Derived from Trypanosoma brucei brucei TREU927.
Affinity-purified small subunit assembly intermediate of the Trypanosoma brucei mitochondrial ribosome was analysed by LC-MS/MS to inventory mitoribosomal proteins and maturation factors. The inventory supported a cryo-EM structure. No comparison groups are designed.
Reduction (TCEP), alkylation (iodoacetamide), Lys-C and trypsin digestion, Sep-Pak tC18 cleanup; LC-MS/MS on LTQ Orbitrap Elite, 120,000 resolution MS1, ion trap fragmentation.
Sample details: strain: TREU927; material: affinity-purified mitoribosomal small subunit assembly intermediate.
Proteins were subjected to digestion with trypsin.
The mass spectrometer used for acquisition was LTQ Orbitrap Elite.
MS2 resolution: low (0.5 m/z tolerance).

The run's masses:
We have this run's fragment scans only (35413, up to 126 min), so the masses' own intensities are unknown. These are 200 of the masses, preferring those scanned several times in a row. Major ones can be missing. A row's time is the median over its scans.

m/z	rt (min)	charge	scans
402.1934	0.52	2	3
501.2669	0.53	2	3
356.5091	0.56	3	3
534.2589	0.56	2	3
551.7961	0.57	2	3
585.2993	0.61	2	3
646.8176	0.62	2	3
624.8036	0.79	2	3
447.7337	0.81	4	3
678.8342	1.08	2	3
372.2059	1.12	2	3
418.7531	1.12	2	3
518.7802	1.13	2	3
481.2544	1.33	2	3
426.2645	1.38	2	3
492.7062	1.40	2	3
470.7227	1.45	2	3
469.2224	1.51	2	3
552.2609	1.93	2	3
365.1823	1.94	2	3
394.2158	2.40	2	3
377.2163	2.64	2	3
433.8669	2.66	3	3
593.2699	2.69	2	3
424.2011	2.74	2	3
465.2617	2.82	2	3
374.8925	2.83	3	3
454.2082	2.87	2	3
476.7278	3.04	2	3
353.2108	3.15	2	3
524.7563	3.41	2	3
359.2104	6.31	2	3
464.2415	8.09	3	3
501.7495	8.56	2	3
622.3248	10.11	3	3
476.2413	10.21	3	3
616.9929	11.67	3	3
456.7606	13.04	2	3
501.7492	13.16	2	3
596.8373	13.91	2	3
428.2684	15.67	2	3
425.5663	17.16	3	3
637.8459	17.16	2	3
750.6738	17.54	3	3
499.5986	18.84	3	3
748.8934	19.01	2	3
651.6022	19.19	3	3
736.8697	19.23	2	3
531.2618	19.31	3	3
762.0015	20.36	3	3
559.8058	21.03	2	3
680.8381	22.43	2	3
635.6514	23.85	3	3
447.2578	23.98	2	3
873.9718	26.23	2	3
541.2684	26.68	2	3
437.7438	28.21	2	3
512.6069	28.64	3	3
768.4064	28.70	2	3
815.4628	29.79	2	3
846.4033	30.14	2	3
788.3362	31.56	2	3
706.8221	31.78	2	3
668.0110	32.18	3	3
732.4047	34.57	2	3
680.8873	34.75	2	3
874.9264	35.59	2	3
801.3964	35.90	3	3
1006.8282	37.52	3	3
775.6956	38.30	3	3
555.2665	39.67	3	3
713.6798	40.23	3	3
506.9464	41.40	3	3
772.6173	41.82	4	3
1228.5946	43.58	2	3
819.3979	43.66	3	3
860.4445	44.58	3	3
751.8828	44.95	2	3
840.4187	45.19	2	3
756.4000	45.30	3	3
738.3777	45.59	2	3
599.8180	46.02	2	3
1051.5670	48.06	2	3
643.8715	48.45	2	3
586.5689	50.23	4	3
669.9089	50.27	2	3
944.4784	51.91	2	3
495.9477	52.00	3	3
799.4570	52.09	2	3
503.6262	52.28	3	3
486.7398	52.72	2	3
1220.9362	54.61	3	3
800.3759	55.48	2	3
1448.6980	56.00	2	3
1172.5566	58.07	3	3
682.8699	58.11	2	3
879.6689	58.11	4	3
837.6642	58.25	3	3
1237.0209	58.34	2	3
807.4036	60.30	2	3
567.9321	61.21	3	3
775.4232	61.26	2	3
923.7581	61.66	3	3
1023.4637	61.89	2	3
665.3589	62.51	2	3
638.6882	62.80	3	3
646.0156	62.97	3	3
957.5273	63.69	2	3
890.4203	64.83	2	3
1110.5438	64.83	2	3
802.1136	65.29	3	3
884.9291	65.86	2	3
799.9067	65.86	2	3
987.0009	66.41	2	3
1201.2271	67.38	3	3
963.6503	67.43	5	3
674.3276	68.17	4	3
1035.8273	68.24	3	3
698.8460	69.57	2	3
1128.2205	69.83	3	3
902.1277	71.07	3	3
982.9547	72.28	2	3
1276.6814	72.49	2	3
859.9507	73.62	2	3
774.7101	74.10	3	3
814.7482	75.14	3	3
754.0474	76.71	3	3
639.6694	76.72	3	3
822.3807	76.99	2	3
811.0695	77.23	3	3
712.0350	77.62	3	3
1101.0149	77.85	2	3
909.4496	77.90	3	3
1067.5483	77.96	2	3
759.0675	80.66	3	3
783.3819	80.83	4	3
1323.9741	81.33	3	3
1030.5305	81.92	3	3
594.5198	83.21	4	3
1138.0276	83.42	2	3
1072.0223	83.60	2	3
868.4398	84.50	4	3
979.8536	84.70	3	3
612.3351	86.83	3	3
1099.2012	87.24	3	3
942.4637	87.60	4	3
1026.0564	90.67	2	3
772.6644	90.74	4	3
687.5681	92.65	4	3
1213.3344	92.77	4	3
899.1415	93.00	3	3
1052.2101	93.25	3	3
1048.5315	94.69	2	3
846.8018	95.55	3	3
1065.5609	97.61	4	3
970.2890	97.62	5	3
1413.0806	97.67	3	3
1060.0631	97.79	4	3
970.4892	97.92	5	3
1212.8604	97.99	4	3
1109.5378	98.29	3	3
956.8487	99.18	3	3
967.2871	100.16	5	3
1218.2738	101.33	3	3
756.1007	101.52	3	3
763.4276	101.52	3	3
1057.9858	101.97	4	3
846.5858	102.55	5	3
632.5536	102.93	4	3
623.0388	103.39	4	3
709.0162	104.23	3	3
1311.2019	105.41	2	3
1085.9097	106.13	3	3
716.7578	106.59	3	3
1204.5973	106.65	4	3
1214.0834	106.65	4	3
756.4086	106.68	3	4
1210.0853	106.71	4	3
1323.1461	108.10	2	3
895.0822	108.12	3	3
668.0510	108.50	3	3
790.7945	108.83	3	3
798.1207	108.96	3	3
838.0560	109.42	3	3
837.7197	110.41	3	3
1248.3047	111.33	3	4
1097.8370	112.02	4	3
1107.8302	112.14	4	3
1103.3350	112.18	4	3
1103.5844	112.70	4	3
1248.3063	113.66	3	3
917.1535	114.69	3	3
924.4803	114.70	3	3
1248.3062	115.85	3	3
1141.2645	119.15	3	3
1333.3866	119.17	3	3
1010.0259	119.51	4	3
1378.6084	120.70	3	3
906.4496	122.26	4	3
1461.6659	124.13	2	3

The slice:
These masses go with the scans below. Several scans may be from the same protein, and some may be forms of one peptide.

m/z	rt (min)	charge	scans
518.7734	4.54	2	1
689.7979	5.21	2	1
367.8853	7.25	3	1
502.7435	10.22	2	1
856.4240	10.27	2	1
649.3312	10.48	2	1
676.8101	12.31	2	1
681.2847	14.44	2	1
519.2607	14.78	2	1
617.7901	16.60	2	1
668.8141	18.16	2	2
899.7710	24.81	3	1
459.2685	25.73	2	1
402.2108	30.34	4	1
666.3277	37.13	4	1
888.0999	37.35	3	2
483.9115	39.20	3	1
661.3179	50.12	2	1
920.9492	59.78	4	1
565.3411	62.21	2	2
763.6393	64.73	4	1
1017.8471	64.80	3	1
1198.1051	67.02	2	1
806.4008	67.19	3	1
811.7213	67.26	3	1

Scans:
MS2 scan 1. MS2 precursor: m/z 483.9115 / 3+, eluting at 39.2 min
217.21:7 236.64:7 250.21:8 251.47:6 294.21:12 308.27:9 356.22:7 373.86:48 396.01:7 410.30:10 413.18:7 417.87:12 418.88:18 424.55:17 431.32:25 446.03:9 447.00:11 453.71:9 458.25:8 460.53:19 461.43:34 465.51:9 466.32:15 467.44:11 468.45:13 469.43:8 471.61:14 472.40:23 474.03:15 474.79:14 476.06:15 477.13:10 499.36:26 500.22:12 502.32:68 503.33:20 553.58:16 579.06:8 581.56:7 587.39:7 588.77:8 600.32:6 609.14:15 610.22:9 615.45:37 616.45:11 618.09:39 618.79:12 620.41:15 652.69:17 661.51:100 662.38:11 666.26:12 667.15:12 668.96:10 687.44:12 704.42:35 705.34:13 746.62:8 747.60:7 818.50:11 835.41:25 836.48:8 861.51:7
Putative peptide: KSEMLDMIAHFK
P(correct): 0.99
From: Trichohyalin (Tb07.13M20.220, Q57YC0)
Marked peaks: 294.21 y2, 431.32 y3, 502.32 y4, 615.45 y5, 308.27 y5(2+), 373.86 y6(2+), 861.51 y7, 553.58 y9(2+), 618.09 y10(2+), 661.51 y11(2+), 704.42 b6, 835.41 b7, 579.06 b10(2+), 458.25 b4-H2O, 503.33 y4 iso1, 616.45 y5 iso1, 705.34 b6 iso1, 836.48 b7 iso1

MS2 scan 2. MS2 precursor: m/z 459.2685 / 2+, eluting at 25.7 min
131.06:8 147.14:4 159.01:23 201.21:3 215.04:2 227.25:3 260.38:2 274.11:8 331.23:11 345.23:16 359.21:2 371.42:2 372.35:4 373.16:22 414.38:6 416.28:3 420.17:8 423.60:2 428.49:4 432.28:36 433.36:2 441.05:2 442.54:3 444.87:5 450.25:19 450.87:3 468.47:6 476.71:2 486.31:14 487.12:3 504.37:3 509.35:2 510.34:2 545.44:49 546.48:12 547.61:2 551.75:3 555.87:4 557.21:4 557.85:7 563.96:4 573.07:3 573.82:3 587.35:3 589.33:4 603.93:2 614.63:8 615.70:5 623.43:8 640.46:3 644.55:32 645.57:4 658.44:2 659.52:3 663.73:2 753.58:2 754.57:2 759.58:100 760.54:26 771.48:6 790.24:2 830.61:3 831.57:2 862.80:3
Putative peptide: SADVLTALK
P(correct): 0.99
From: Trichohyalin (Tb07.13M20.220, Q57YC0)
Marked peaks: 147.14 y1, 331.23 y3, 432.28 y4, 545.44 y5, 644.55 y6, 759.58 y7, 830.61 y8, 159.01 b2, 274.11 b3, 373.16 b4, 486.31 b5, 587.35 b6, 658.44 b7, 771.48 b8, 414.38 y4-H2O, 131.06 a2, 345.23 a4, 450.25 precursor-H2O(2+), 433.36 y4 iso1, 487.12 b5 iso1, 546.48 y5 iso1, 645.57 y6 iso1, 760.54 y7 iso1, 831.57 y8 iso1

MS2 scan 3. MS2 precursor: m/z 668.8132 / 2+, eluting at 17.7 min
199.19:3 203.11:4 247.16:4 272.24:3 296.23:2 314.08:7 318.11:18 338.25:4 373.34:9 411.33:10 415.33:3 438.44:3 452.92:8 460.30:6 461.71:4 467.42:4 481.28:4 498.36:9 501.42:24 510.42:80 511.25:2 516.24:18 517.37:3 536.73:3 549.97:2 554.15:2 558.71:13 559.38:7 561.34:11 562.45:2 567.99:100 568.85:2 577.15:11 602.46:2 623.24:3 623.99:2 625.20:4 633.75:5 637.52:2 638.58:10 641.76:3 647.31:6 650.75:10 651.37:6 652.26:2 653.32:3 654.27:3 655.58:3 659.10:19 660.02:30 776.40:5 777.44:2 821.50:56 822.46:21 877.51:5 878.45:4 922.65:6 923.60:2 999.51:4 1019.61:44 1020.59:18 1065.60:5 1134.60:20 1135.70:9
Putative peptide: AMDPTPYTSTPR
P(correct): 0.99
From: Trichohyalin (Tb07.13M20.220, Q57YC0)
Marked peaks: 272.24 y2, 373.34 y3, 460.30 y4, 561.34 y5, 821.50 y7, 411.33 y7(2+), 922.65 y8, 1019.61 y9, 510.42 y9(2+), 1134.60 y10, 567.99 y10(2+), 203.11 b2, 318.11 b3, 415.33 b4, 516.24 b5, 776.40 b7, 877.51 b8, 1065.60 b10, 501.42 y9-H2O(2+), 498.36 b5-H2O, 660.02 precursor-H2O(2+), 517.37 b5 iso1, 562.45 y5 iso1, 777.44 b7 iso1, 822.46 y7 iso1, 923.60 y8 iso1, 1020.59 y9 iso1, 1135.70 y10 iso1

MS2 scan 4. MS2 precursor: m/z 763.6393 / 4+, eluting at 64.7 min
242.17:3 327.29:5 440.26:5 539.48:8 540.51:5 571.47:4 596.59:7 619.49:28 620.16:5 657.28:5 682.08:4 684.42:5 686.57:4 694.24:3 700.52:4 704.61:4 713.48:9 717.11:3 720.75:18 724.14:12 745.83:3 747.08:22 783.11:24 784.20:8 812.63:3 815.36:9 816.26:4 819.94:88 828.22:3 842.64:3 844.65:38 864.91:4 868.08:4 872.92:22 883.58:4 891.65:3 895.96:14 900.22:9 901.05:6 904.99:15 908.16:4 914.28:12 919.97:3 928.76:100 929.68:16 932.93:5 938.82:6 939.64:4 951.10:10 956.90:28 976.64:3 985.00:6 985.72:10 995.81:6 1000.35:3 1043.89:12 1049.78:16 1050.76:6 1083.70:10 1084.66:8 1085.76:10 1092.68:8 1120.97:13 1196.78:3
Putative peptide: AIQEELQAAELPEVLDEEVNRYHDLK
P(correct): 0.90
From: Trichohyalin (Tb07.13M20.220, Q57YC0)
Marked peaks: 815.36 y13(2+), 928.76 y15(2+), 619.49 y15(3+), 985.00 y16(2+), 1049.78 y17(2+), 724.14 y18(3+), 1120.97 y19(2+), 956.90 y24(3+), 684.42 b6, 883.58 b8, 1083.70 b10, 1196.78 b11, 242.17 y2-H2O, 1084.66 b10 iso1

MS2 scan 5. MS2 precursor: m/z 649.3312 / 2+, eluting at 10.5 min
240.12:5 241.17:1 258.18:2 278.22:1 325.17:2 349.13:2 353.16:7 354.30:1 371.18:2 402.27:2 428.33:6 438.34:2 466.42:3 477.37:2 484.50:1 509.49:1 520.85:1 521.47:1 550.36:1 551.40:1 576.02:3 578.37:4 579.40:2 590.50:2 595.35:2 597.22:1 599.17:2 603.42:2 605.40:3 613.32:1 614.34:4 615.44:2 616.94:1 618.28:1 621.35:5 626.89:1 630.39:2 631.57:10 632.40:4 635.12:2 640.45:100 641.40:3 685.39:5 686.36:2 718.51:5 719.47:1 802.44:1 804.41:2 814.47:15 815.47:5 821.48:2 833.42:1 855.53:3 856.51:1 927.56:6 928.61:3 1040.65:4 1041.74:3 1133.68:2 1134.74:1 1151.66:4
Putative peptide: EQLIEAHQAMK
P(correct): 0.99
From: Trichohyalin (Tb07.13M20.220, Q57YC0)
Marked peaks: 477.37 y4, 614.34 y5, 685.39 y6, 814.47 y7, 927.56 y8, 1040.65 y9, 258.18 b2, 371.18 b3, 240.12 b2-H2O, 353.16 b3-H2O, 466.42 b4-H2O, 1133.68 b10-H2O, 640.45 precursor-H2O(2+), 615.44 y5 iso1, 686.36 y6 iso1, 815.47 y7 iso1, 928.61 y8 iso1, 1041.74 y9 iso1, 1134.74 b10-H2O iso1

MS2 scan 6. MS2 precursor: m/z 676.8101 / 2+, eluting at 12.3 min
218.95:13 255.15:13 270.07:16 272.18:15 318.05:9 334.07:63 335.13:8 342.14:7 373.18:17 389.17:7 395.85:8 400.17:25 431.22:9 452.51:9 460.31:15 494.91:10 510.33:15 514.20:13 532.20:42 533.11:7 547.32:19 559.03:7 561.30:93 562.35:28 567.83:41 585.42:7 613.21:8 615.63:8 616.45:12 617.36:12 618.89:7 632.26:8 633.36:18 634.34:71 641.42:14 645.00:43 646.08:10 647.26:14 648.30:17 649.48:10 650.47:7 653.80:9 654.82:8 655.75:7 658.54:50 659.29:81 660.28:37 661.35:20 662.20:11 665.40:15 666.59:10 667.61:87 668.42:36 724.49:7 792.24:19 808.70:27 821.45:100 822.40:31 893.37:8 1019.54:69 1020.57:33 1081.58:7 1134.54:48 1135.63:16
Compared with scan 3, the neutral mass is about 15.99 Da heavier. Recurring here: scan 3's y3, y4, y5, y7, y9, y9(2+), y10 and y10(2+). Shifted by that mass: that scan's b2 to 218.95, b3 to 334.07, b4 to 431.22, b5 to 532.20, b7 to 792.24.
Putative peptide: AM(+15.99)DPTPYTSTPR
P(correct): 0.99
From: Trichohyalin (Tb07.13M20.220, Q57YC0)
Marked peaks: 272.18 y2, 373.18 y3, 460.31 y4, 561.30 y5, 724.49 y6, 821.45 y7, 1019.54 y9, 510.33 y9(2+), 1134.54 y10, 567.83 y10(2+), 641.42 y11(2+), 218.95 b2, 334.07 b3, 431.22 b4, 532.20 b5, 792.24 b7, 893.37 b8, 1081.58 b10, 255.15 y2-NH3, 632.26 y11-H2O(2+), 514.20 b5-H2O, 667.61 precursor-H2O(2+), 533.11 b5 iso1, 562.35 y5 iso1, 822.40 y7 iso1, 1020.57 y9 iso1, 1135.63 y10 iso1

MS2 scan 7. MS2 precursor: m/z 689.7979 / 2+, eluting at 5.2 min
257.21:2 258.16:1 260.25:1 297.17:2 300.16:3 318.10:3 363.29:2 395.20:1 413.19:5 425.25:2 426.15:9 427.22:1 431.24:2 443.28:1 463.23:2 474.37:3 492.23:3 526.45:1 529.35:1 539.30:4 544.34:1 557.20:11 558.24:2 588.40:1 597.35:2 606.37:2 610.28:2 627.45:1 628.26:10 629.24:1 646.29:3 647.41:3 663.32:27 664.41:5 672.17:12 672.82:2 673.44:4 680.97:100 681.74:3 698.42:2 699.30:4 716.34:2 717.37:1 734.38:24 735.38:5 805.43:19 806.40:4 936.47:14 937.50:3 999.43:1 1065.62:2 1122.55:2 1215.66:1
Putative peptide: QGAGEMAAGNETDK
P(correct): 0.99
From: Trichohyalin (Tb07.13M20.220, Q57YC0)
Marked peaks: 363.29 y3, 492.23 y4, 663.32 y6, 734.38 y7, 805.43 y8, 936.47 y9, 1122.55 y11, 597.35 y12(2+), 474.37 y4-H2O, 646.29 y6-NH3, 297.17 b4-NH3, 426.15 b5-NH3, 557.20 b6-NH3, 628.26 b7-NH3, 699.30 b8-NH3, 680.97 precursor-H2O(2+), 427.22 b5-NH3 iso1, 558.24 b6-NH3 iso1, 629.24 b7-NH3 iso1, 664.41 y6 iso1, 735.38 y7 iso1, 806.40 y8 iso1, 937.50 y9 iso1

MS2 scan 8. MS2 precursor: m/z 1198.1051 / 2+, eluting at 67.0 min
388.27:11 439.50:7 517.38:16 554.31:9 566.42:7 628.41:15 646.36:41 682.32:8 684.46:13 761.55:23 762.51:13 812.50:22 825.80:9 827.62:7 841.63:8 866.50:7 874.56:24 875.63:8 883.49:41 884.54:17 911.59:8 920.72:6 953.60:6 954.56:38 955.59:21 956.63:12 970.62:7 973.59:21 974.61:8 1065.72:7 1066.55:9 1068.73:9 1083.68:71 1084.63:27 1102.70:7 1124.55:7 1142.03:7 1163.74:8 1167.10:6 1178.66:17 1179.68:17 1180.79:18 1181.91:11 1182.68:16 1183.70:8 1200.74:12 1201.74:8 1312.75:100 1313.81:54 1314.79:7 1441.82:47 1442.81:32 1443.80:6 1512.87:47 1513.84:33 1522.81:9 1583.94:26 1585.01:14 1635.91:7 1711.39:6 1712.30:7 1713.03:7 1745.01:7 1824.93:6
Relative to scan 4, this peptide measures about 656.33 Da lighter. Shared peaks include scan 4's b6, b8 and b10.
Putative peptide: AIQEELQAAELPEVLDEEVNR
P(correct): 0.99
From: Trichohyalin (Tb07.13M20.220, Q57YC0)
Marked peaks: 388.27 y3, 517.38 y4, 646.36 y5, 761.55 y6, 874.56 y7, 973.59 y8, 1102.70 y9, 1312.75 y11, 1441.82 y12, 1512.87 y13, 1583.94 y14, 1824.93 y16, 684.46 b6, 812.50 b7, 883.49 b8, 954.56 b9, 1083.68 b10, 628.41 y5-H2O, 1182.68 y10-NH3, 554.31 b5-NH3, 866.50 b8-NH3, 1065.72 b10-H2O, 1066.55 b10-NH3, 1178.66 b11-H2O, 1179.68 b11-NH3, 762.51 y6 iso1, 875.63 y7 iso1, 884.54 b8 iso1, 974.61 y8 iso1, 1183.70 y10-NH3 iso1, 1313.81 y11 iso1, 1442.81 y12 iso1, 1513.84 y13 iso1, 1585.01 y14 iso1

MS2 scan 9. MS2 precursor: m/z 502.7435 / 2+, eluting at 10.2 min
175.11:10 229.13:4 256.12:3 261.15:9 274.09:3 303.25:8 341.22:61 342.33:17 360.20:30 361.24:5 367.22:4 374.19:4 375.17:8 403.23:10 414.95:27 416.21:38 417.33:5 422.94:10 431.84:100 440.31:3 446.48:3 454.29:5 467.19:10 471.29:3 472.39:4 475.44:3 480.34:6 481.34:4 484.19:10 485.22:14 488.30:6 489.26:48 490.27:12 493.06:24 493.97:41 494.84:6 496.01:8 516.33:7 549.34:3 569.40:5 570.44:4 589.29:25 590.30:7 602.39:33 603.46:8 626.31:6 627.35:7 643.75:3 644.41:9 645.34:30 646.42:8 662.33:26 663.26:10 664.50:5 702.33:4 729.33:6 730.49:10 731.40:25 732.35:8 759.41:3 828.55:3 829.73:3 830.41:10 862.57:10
Putative peptide: AAMELEGQR
P(correct): 0.99
From: Trichohyalin (Tb07.13M20.220, Q57YC0)
Marked peaks: 175.11 y1, 303.25 y2, 360.20 y3, 489.26 y4, 602.39 y5, 731.40 y6, 862.57 y7, 431.84 y7(2+), 467.19 y8(2+), 274.09 b3, 403.23 b4, 516.33 b5, 645.34 b6, 702.33 b7, 830.41 b8, 471.29 y4-H2O, 256.12 b3-H2O, 627.35 b6-H2O, 375.17 a4, 488.30 a5, 493.97 precursor-H2O(2+), 361.24 y3 iso1, 490.27 y4 iso1, 603.46 y5 iso1, 646.42 b6 iso1, 732.35 y6 iso1

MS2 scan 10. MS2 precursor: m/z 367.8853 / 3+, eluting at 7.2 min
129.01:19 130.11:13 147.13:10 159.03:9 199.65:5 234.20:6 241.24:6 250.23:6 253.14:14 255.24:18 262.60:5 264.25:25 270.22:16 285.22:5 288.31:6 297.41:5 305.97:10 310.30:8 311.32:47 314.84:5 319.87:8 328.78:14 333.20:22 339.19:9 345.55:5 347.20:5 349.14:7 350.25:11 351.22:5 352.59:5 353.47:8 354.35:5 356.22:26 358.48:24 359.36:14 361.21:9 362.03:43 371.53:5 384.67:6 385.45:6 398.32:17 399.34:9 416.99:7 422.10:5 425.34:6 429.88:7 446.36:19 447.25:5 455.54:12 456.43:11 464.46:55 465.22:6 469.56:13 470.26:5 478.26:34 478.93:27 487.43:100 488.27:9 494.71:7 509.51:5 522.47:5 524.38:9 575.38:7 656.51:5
Putative peptide: LRKEELWK
P(correct): 0.99
From: Trichohyalin (Tb07.13M20.220, Q57YC0)
Marked peaks: 147.13 y1, 333.20 y2, 446.36 y3, 575.38 y4, 288.31 y4(2+), 270.22 b2, 398.32 b3, 264.25 b4(2+), 656.51 b5, 328.78 b5(2+), 385.45 b6(2+), 478.26 b7(2+), 253.14 b2-NH3, 255.24 b4-H2O(2+), 362.03 precursor-H2O(3+), 159.03 imm(W), 447.25 y3 iso1

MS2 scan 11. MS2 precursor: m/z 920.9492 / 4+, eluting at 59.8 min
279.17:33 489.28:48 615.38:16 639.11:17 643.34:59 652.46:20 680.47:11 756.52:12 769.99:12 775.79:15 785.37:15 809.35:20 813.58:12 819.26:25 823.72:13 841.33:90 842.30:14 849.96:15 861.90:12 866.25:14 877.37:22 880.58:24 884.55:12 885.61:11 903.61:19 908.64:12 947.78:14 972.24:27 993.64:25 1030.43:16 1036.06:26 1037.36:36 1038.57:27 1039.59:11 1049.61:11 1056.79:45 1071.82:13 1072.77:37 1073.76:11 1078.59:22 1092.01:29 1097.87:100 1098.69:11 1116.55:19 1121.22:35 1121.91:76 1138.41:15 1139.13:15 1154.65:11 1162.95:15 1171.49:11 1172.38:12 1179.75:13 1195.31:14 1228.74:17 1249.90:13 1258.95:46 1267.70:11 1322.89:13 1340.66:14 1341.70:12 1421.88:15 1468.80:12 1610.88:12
Putative peptide: YGVAGQQHWAELQAAKDEEYIQKLDEAAEVYK
P(correct): 0.99
From: Trichohyalin (Tb07.13M20.220, Q57YC0)
Marked peaks: 680.47 y6, 809.35 y7, 1037.36 y9, 785.37 y13(2+), 849.96 y14(2+), 972.24 y16(2+), 1071.82 y18(2+), 1171.49 y20(2+), 947.78 y24(3+), 1078.59 y27(3+), 1097.87 y28(3+), 1121.22 y29(3+), 841.33 b8, 1340.66 b12, 1468.80 b13, 1610.88 b15, 1056.79 b19(2+), 1138.41 b20(2+), 1258.95 b22(2+), 1322.89 b23(2+), 1036.06 y17(2+) or y26(3+), 842.30 b8 iso1, 1341.70 b12 iso1

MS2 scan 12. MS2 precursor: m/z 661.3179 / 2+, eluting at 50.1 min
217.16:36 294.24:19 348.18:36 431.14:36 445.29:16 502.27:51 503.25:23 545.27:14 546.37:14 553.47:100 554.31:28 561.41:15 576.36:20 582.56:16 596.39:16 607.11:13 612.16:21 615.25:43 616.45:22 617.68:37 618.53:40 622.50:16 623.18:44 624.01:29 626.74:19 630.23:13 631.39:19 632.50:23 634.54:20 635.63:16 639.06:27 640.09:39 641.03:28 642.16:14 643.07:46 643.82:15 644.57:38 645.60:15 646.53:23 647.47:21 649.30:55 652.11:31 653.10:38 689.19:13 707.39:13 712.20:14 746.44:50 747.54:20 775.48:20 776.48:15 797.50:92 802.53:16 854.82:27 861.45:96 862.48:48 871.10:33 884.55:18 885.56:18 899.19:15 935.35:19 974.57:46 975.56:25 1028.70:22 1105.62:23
Compared with scan 1, the neutral mass is about 128.09 Da lighter. Recurring here: that scan's y2, y4, y5, y7, y9(2+) and y10(2+). Moved by the same mass: that scan's b6 to 576.36 (b5 here), b7 to 707.39 (b6 here).
Putative peptide: SEMLDMIAHFK
P(correct): 0.99
From: Trichohyalin (Tb07.13M20.220, Q57YC0)
Marked peaks: 294.24 y2, 502.27 y4, 615.25 y5, 746.44 y6, 861.45 y7, 974.57 y8, 1105.62 y9, 553.47 y9(2+), 617.68 y10(2+), 217.16 b2, 348.18 b3, 576.36 b5, 707.39 b6, 689.19 b6-H2O, 431.14 y3 or y7(2+), 652.11 precursor-H2O(2+), 503.25 y4 iso1, 747.54 y6 iso1, 862.48 y7 iso1, 975.56 y8 iso1

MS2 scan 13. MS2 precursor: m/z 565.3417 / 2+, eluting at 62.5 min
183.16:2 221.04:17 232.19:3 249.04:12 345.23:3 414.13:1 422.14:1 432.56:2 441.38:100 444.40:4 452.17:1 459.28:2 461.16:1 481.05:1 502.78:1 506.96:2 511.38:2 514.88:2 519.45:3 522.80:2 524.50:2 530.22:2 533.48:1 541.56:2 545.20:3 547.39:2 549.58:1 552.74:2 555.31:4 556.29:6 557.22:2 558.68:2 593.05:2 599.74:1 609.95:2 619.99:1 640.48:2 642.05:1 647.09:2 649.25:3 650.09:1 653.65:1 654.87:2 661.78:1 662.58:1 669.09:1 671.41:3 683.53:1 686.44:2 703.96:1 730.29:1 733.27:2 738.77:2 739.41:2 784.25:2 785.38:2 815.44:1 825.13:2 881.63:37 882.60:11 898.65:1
Putative peptide: TFPLNLVLGR
P(correct): 0.99
From: Trichohyalin (Tb07.13M20.220, Q57YC0)
Marked peaks: 232.19 y2, 345.23 y3, 444.40 y4, 671.41 y6, 881.63 y8, 249.04 b2, 686.44 b6, 785.38 b7, 555.31 b5-H2O, 221.04 a2, 441.38 y8(2+) or b4-H2O, 882.60 y8 iso1

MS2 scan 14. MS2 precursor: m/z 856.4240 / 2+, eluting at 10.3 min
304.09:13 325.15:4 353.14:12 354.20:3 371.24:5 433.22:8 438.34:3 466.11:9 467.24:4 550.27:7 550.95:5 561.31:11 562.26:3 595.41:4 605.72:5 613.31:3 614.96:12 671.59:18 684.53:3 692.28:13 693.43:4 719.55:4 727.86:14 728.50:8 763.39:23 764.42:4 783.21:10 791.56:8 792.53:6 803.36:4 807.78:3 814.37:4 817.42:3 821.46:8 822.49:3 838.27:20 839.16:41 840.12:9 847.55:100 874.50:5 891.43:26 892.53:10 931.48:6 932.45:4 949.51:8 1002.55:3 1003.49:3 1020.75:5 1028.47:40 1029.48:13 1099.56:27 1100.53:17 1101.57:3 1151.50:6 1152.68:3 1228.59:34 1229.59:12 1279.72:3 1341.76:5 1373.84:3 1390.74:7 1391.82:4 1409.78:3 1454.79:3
Relative to scan 5, the neutral mass is about 414.19 Da heavier. Recurring here: scan 5's b3. Moved by the same mass: scan 5's y4 to 891.43 (y7 here), y5 to 1028.47 (y8 here), y6 to 1099.56 (y9 here), y7 to 1228.59 (y10 here), y8 to 1341.76 (y11 here).
Putative peptide: EQLIEAHQAMKEER
P(correct): 0.99
From: Trichohyalin (Tb07.13M20.220, Q57YC0)
Marked peaks: 304.09 y2, 433.22 y3, 561.31 y4, 692.28 y5, 763.39 y6, 891.43 y7, 1028.47 y8, 1099.56 y9, 550.27 y9(2+), 1228.59 y10, 614.96 y10(2+), 1341.76 y11, 671.59 y11(2+), 1454.79 y12, 727.86 y12(2+), 371.24 b3, 613.31 b5, 821.46 b7, 949.51 b8, 1151.50 b10, 1279.72 b11, 874.50 y7-NH3, 353.14 b3-H2O, 595.41 b5-H2O, 803.36 b7-H2O, 931.48 b8-H2O, 1002.55 b9-H2O, 1390.74 b12-H2O, 847.55 precursor-H2O(2+), 562.26 y4 iso1, 693.43 y5 iso1, 764.42 y6 iso1, 822.49 b7 iso1, 892.53 y7 iso1, 1029.48 y8 iso1, 1100.53 y9 iso1, 1152.68 b10 iso1, 1229.59 y10 iso1

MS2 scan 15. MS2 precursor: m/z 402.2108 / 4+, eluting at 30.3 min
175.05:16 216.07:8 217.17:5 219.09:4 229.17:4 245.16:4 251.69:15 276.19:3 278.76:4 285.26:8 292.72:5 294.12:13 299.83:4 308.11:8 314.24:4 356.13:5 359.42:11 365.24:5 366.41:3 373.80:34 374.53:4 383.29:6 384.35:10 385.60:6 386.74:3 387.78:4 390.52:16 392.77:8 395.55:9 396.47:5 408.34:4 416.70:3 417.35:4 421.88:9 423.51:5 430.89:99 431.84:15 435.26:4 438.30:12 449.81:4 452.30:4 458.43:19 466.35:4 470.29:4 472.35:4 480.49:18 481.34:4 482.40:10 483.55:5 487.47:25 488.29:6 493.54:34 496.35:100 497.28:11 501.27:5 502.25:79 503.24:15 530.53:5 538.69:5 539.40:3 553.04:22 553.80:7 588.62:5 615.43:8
Against scan 1, the neutral mass is about 156.10 Da heavier. Shared peaks include that scan's y2, y4 and y6(2+).
Putative peptide: RKSEMLDMIAHFK
P(correct): 0.99
From: Trichohyalin (Tb07.13M20.220, Q57YC0)
Marked peaks: 294.12 y2, 502.25 y4, 373.80 y6(2+), 285.26 b2, 501.27 b4, 430.89 b7(2+), 496.35 b8(2+), 392.77 b10(3+), 438.30 b11(3+), 421.88 b7-H2O(2+), 503.24 y4 iso1

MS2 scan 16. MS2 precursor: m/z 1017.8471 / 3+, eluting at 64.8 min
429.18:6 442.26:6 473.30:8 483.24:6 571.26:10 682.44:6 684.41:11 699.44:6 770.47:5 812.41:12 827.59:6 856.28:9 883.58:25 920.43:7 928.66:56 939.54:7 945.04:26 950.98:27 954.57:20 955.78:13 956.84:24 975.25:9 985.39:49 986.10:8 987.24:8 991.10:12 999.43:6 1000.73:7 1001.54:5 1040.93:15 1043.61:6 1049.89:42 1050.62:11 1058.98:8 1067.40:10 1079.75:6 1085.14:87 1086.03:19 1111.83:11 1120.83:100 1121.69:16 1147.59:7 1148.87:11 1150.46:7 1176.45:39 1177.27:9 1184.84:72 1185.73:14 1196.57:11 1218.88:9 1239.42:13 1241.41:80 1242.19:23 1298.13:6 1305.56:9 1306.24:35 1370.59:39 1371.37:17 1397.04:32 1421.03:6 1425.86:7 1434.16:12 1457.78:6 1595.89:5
Same neutral mass as scan 4, at another charge and at about the same time. Recurring here: that scan's b6, b8, b11, y15(2+), y16(2+), y17(2+), y19(2+) and y24(3+).
Putative peptide: AIQEELQAAELPEVLDEEVNRYHDLK
P(correct): 0.90
From: Trichohyalin (Tb07.13M20.220, Q57YC0)
Marked peaks: 473.30 y7(2+), 928.66 y15(2+), 985.39 y16(2+), 1049.89 y17(2+), 1085.14 y18(2+), 1120.83 y19(2+), 1184.84 y20(2+), 1241.41 y21(2+), 1305.56 y22(2+), 1370.59 y23(2+), 1434.16 y24(2+), 956.84 y24(3+), 442.26 b4, 571.26 b5, 684.41 b6, 812.41 b7, 883.58 b8, 954.57 b9, 1196.57 b11, 1397.04 b24(2+)

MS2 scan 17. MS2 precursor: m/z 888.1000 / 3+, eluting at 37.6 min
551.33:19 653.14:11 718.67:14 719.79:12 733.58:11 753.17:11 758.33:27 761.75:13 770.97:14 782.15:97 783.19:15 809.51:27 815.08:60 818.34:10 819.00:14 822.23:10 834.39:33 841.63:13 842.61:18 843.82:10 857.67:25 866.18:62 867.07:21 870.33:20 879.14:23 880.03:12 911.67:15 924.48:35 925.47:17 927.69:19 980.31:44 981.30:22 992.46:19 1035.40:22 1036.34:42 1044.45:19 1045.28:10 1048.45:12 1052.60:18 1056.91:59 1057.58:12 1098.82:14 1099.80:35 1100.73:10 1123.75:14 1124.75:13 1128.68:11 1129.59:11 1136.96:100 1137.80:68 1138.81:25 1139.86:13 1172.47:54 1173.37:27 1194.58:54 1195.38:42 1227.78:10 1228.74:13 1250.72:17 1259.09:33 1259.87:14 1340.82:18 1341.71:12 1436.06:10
Against scan 11, the neutral mass is about 1018.49 Da lighter. Recurring here: that scan's b8, b12, b19(2+) and b22(2+). Moved by the same mass, divided by the ion's charge: that scan's y28(3+) to 758.33 (y19(3+) here), y29(3+) to 782.15 (y20(3+) here).
Putative peptide: YGVAGQQHWAELQAAKDEEYIQK
P(correct): 0.99
From: Trichohyalin (Tb07.13M20.220, Q57YC0)
Marked peaks: 551.33 y4, 809.51 y6, 924.48 y7, 1052.60 y8, 1123.75 y9, 718.67 y12(2+), 818.34 y14(2+), 911.67 y15(2+), 980.31 y16(2+), 1044.45 y17(2+), 1136.96 y19(2+), 758.33 y19(3+), 1172.47 y20(2+), 782.15 y20(3+), 815.08 y21(3+), 841.63 b8, 1227.78 b11, 1340.82 b12, 870.33 b16(2+), 927.69 b17(2+), 992.46 b18(2+), 1056.91 b19(2+), 1259.09 b22(2+), 1194.58 y10 or b21(2+), 925.47 y7 iso1, 1124.75 y9 iso1, 1341.71 b12 iso1

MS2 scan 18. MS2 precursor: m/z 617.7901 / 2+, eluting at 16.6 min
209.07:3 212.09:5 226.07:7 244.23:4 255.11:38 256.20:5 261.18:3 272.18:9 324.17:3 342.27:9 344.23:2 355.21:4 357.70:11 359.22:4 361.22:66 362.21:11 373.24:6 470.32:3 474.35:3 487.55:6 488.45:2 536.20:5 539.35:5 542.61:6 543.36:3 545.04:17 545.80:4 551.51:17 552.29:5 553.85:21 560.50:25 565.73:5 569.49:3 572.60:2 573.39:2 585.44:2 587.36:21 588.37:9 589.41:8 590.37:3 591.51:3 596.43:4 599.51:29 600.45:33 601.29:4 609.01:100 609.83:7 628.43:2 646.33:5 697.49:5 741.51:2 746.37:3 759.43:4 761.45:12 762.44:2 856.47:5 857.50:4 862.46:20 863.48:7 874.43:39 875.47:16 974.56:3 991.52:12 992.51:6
Putative peptide: DKETGDIDWR
P(correct): 0.99
From: Trichohyalin (Tb07.13M20.220, Q57YC0)
Marked peaks: 361.22 y2, 589.41 y4, 761.45 y6, 862.46 y7, 991.52 y8, 560.50 y9(2+), 244.23 b2, 373.24 b3, 474.35 b4, 646.33 b6, 759.43 b7, 874.43 b8, 974.56 y8-NH3, 551.51 y9-H2O(2+), 355.21 b3-H2O, 856.47 b8-H2O, 609.01 precursor-H2O(2+), 362.21 y2 iso1, 590.37 y4 iso1, 762.44 y6 iso1, 863.48 y7 iso1, 875.47 b8 iso1, 992.51 y8 iso1

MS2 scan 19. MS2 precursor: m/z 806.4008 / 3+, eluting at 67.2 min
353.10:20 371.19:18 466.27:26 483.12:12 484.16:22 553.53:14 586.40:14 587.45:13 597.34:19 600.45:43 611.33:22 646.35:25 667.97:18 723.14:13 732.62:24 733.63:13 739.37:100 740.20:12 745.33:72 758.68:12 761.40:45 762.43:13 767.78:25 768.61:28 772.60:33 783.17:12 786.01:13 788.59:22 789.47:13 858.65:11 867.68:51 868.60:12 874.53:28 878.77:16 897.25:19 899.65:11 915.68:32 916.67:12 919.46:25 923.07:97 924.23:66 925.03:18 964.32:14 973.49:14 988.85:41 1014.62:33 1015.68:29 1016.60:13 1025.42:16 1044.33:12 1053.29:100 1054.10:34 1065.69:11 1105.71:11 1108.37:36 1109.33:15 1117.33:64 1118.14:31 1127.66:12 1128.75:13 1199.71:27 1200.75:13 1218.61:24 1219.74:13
Against scan 8, this peptide measures about 21.98 Da heavier. Recurring here: that scan's y5, y6, y7 and y8. Shifted by that mass: scan 8's b10 to 1105.71.
Putative peptide: AIQEELQAAELPEVLDEEVNR with a sodium ion in place of a proton (+21.982 Da); the site is not settled
P(correct): 0.90
From: Trichohyalin (Tb07.13M20.220, Q57YC0)
Marked peaks: 646.35 y5, 761.40 y6, 874.53 y7, 973.49 y8, 1199.71 y10, 600.45 y10(2+), 732.62 y12(2+), 867.68 y15(2+), 988.85 y17(2+), 1053.29 y18(2+), 1117.33 y19(2+), 1105.71 b10, 553.53 b10(2+), 1218.61 b11, 723.14 b13(2+), 772.60 b14(2+), 762.43 y6 iso1, 1200.75 y10 iso1, 1219.74 b11 iso1

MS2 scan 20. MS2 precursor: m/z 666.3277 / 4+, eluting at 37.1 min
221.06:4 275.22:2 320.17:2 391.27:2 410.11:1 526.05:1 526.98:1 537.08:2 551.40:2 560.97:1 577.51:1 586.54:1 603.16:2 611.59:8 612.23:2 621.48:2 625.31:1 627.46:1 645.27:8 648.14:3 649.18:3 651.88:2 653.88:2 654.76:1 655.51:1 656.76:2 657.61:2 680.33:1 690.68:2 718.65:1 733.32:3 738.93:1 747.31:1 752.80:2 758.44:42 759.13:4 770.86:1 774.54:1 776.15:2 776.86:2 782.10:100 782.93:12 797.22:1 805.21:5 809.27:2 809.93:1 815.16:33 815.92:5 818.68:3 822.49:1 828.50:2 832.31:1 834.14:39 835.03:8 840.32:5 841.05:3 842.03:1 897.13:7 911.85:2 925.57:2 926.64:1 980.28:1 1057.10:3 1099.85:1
Same neutral mass as scan 17, in a different charge state and at about the same time. Shared peaks include that scan's y14(2+), y19(3+) and y21(3+).
Putative peptide: YGVAGQQHWAELQAAKDEEYIQK
P(correct): 0.99
From: Trichohyalin (Tb07.13M20.220, Q57YC0)
Marked peaks: 818.68 y14(2+), 758.44 y19(3+), 815.16 y21(3+), 834.14 y22(3+), 221.06 b2, 320.17 b3

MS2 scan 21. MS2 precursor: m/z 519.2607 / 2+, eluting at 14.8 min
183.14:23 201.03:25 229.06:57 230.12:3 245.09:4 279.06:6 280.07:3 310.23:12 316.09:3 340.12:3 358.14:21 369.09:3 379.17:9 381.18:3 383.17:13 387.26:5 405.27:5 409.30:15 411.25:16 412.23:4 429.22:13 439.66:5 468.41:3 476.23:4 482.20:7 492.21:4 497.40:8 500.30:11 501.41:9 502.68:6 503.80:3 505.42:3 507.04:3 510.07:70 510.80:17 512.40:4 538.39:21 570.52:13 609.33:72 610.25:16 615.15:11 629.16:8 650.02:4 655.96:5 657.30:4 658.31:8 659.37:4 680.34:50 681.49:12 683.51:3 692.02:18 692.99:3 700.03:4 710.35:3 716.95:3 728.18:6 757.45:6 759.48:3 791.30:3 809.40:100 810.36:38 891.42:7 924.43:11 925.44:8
Putative peptide: LDEAAEVYK
P(correct): 0.99
From: Trichohyalin (Tb07.13M20.220, Q57YC0)
Marked peaks: 310.23 y2, 409.30 y3, 538.39 y4, 609.33 y5, 680.34 y6, 809.40 y7, 405.27 y7(2+), 924.43 y8, 229.06 b2, 358.14 b3, 429.22 b4, 500.30 b5, 629.16 b6, 891.42 b8, 791.30 y7-H2O, 340.12 b3-H2O, 411.25 b4-H2O, 482.20 b5-H2O, 710.35 b7-H2O, 201.03 a2, 510.07 precursor-H2O(2+), 412.23 b4-H2O iso1, 610.25 y5 iso1, 681.49 y6 iso1, 810.36 y7 iso1, 925.44 y8 iso1

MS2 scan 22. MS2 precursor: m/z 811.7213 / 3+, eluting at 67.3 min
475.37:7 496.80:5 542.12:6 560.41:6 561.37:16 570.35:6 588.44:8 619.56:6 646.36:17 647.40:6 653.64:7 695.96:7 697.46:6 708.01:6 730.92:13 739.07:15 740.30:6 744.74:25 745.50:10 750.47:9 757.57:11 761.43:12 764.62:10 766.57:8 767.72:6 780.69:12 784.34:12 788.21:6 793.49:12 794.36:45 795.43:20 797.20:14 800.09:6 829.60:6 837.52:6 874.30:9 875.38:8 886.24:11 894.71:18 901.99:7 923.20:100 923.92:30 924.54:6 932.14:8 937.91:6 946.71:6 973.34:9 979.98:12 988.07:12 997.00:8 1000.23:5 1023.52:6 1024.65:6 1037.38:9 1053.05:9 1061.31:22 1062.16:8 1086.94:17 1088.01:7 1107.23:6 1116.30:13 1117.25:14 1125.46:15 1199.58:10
Against scan 8, the neutral mass is about 37.95 Da heavier. Recurring here: that scan's y5, y6, y7 and y8.
Putative peptide: AIQEELQAAELPEVLDEEVNR with a calcium ion in place of two protons (+37.947 Da) (unlocalised)
P(correct): 0.90
From: Trichohyalin (Tb07.13M20.220, Q57YC0)
Marked peaks: 646.36 y5, 761.43 y6, 874.30 y7, 973.34 y8, 1199.58 y10, 932.14 y16(2+), 1061.31 y18(2+), 1125.46 y19(2+), 561.37 b10(2+), 730.92 b13(2+), 780.69 b14(2+), 894.71 b16(2+), 1023.52 b18(2+), 923.20 y16-H2O(2+), 794.36 b7-H2O, 647.40 y5 iso1

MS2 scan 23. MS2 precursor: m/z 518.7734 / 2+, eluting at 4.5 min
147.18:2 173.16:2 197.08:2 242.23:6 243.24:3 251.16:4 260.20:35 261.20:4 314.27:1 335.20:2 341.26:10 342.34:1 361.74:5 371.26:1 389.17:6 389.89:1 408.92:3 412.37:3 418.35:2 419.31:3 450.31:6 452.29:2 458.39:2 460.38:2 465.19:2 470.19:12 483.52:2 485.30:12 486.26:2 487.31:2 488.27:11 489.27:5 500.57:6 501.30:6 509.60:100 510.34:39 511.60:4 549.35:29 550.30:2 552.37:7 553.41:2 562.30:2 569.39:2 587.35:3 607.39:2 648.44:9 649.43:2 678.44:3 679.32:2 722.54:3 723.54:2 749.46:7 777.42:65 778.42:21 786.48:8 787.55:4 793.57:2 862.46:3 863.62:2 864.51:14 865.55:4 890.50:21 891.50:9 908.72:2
Putative peptide: RQAEYELK
P(correct): 0.70
Other contenders: another sequence or form (0.30)
From: Trichohyalin (Tb07.13M20.220, Q57YC0), if the peptide is right
Marked peaks: 147.18 y1, 260.20 y2, 552.37 y4, 341.26 y5(2+), 485.30 b4, 648.44 b5, 777.42 b6, 890.50 b7, 242.23 y2-H2O, 749.46 a6, 509.60 precursor-H2O(2+), 486.26 b4 iso1, 553.41 y4 iso1, 649.43 b5 iso1, 778.42 b6 iso1, 891.50 b7 iso1

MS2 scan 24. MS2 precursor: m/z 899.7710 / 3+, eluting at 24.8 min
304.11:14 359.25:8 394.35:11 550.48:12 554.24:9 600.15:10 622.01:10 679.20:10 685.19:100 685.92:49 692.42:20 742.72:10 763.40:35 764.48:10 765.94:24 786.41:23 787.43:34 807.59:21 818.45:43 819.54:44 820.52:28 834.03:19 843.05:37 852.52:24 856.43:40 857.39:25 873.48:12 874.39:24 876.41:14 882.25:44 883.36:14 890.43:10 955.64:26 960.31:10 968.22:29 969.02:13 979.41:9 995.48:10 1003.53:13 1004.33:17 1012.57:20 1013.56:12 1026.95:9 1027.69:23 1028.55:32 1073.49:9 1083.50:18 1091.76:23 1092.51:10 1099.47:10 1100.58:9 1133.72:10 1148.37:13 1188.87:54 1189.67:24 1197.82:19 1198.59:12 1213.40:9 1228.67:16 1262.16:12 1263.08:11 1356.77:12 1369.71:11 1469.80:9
Against scan 14, this peptide measures about 985.46 Da heavier. The peaks in common include that scan's y2, y5, y6, y8, y9, y9(2+) and y10. Moved by the same mass: scan 14's b3 to 1356.77 (b12 here).
Putative peptide: AAMELEGQREQLIEAHQAMKEER
P(correct): 0.99
From: Trichohyalin (Tb07.13M20.220, Q57YC0)
Marked peaks: 304.11 y2, 692.42 y5, 763.40 y6, 1028.55 y8, 1099.47 y9, 550.48 y9(2+), 1228.67 y10, 856.43 y14(2+), 1026.95 y17(2+), 685.19 y17(3+), 1091.76 y18(2+), 1148.37 y19(2+), 765.94 y19(3+), 876.41 y22(3+), 1356.77 b12, 1469.80 b13, 968.22 b17(2+), 1003.53 b18(2+), 1197.82 b21(2+), 1262.16 b22(2+), 873.48 y7-H2O, 874.39 y7-NH3, 1188.87 b21-H2O(2+), 679.20 b12(2+) or y17-H2O(3+), 764.48 y6 iso1, 1100.58 y9 iso1

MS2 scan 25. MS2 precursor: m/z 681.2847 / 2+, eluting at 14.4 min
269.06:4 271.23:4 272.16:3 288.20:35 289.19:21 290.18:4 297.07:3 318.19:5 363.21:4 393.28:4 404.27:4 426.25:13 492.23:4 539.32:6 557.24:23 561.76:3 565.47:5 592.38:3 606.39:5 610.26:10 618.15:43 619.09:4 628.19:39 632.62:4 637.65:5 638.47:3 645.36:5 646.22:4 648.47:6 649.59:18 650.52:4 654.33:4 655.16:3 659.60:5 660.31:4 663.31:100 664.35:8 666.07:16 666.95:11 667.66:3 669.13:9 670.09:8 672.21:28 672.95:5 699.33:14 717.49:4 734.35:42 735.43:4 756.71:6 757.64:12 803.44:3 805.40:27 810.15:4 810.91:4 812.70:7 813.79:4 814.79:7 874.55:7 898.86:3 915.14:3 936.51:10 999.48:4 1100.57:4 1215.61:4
Compared with scan 7, the neutral mass is about 17.03 Da lighter. Recurring here: that scan's y3, y4, y6, y7, y8 and y9.
Putative peptide: (-17.03)-QGAGEMAAGNETDK
P(correct): 0.99
From: Trichohyalin (Tb07.13M20.220, Q57YC0)
Marked peaks: 363.21 y3, 492.23 y4, 606.39 y5, 663.31 y6, 734.35 y7, 805.40 y8, 936.51 y9, 561.76 y11(2+), 297.07 b4, 426.25 b5, 557.24 b6, 628.19 b7, 699.33 b8, 999.48 b11, 1100.57 b12, 1215.61 b13, 645.36 y6-H2O, 539.32 b6-H2O, 610.26 b7-H2O, 269.06 a4, 672.21 precursor-H2O(2+), 664.35 y6 iso1, 735.43 y7 iso1

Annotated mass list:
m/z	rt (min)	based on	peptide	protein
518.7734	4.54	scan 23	RQAEYELK (uncertain)	Tb07.13M20.220, if the peptide is right
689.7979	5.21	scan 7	QGAGEMAAGNETDK	Tb07.13M20.220
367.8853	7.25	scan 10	LRKEELWK	Tb07.13M20.220
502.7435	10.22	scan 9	AAMELEGQR	Tb07.13M20.220
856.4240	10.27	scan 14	EQLIEAHQAMKEER	Tb07.13M20.220
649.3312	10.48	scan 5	EQLIEAHQAMK	Tb07.13M20.220
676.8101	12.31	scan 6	AM(+15.99)DPTPYTSTPR	Tb07.13M20.220
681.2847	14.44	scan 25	(-17.03)-QGAGEMAAGNETDK	Tb07.13M20.220
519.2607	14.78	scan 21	LDEAAEVYK	Tb07.13M20.220
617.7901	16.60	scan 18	DKETGDIDWR	Tb07.13M20.220
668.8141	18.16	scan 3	AMDPTPYTSTPR	Tb07.13M20.220
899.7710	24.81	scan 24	AAMELEGQREQLIEAHQAMKEER	Tb07.13M20.220
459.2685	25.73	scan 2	SADVLTALK	Tb07.13M20.220
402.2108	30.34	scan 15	RKSEMLDMIAHFK	Tb07.13M20.220
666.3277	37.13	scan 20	YGVAGQQHWAELQAAKDEEYIQK	Tb07.13M20.220
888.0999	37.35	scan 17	YGVAGQQHWAELQAAKDEEYIQK	Tb07.13M20.220
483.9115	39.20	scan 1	KSEMLDMIAHFK	Tb07.13M20.220
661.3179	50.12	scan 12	SEMLDMIAHFK	Tb07.13M20.220
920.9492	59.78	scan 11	YGVAGQQHWAELQAAKDEEYIQKLDEAAEVYK	Tb07.13M20.220
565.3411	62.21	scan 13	TFPLNLVLGR	Tb07.13M20.220
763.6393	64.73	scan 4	AIQEELQAAELPEVLDEEVNRYHDLK	Tb07.13M20.220
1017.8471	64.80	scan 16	AIQEELQAAELPEVLDEEVNRYHDLK	Tb07.13M20.220
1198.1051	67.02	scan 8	AIQEELQAAELPEVLDEEVNR	Tb07.13M20.220
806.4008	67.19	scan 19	AIQEELQAAELPEVLDEEVNR plus a sodium ion in place of a proton (+21.982 Da), site not determined	Tb07.13M20.220
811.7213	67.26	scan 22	AIQEELQAAELPEVLDEEVNR plus a calcium ion in place of two protons (+37.947 Da), site not determined	Tb07.13M20.220

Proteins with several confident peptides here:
- Scans 1, 2, 3, 4, 5, 6, 7, 8, 9, 10, 11, 12, 13, 14, 15, 16, 17, 18, 19, 20, 21, 22, 24 and 25: 18 peptides of Trichohyalin (Tb07.13M20.220, Q57YC0). These scans cover residues 166-191, 205-236, 270-292, 317-325, 350-362, 441-448, 480-489, 494-507, 550-559 and 590-601 of its 608 residues. Scan 23 may belong here too.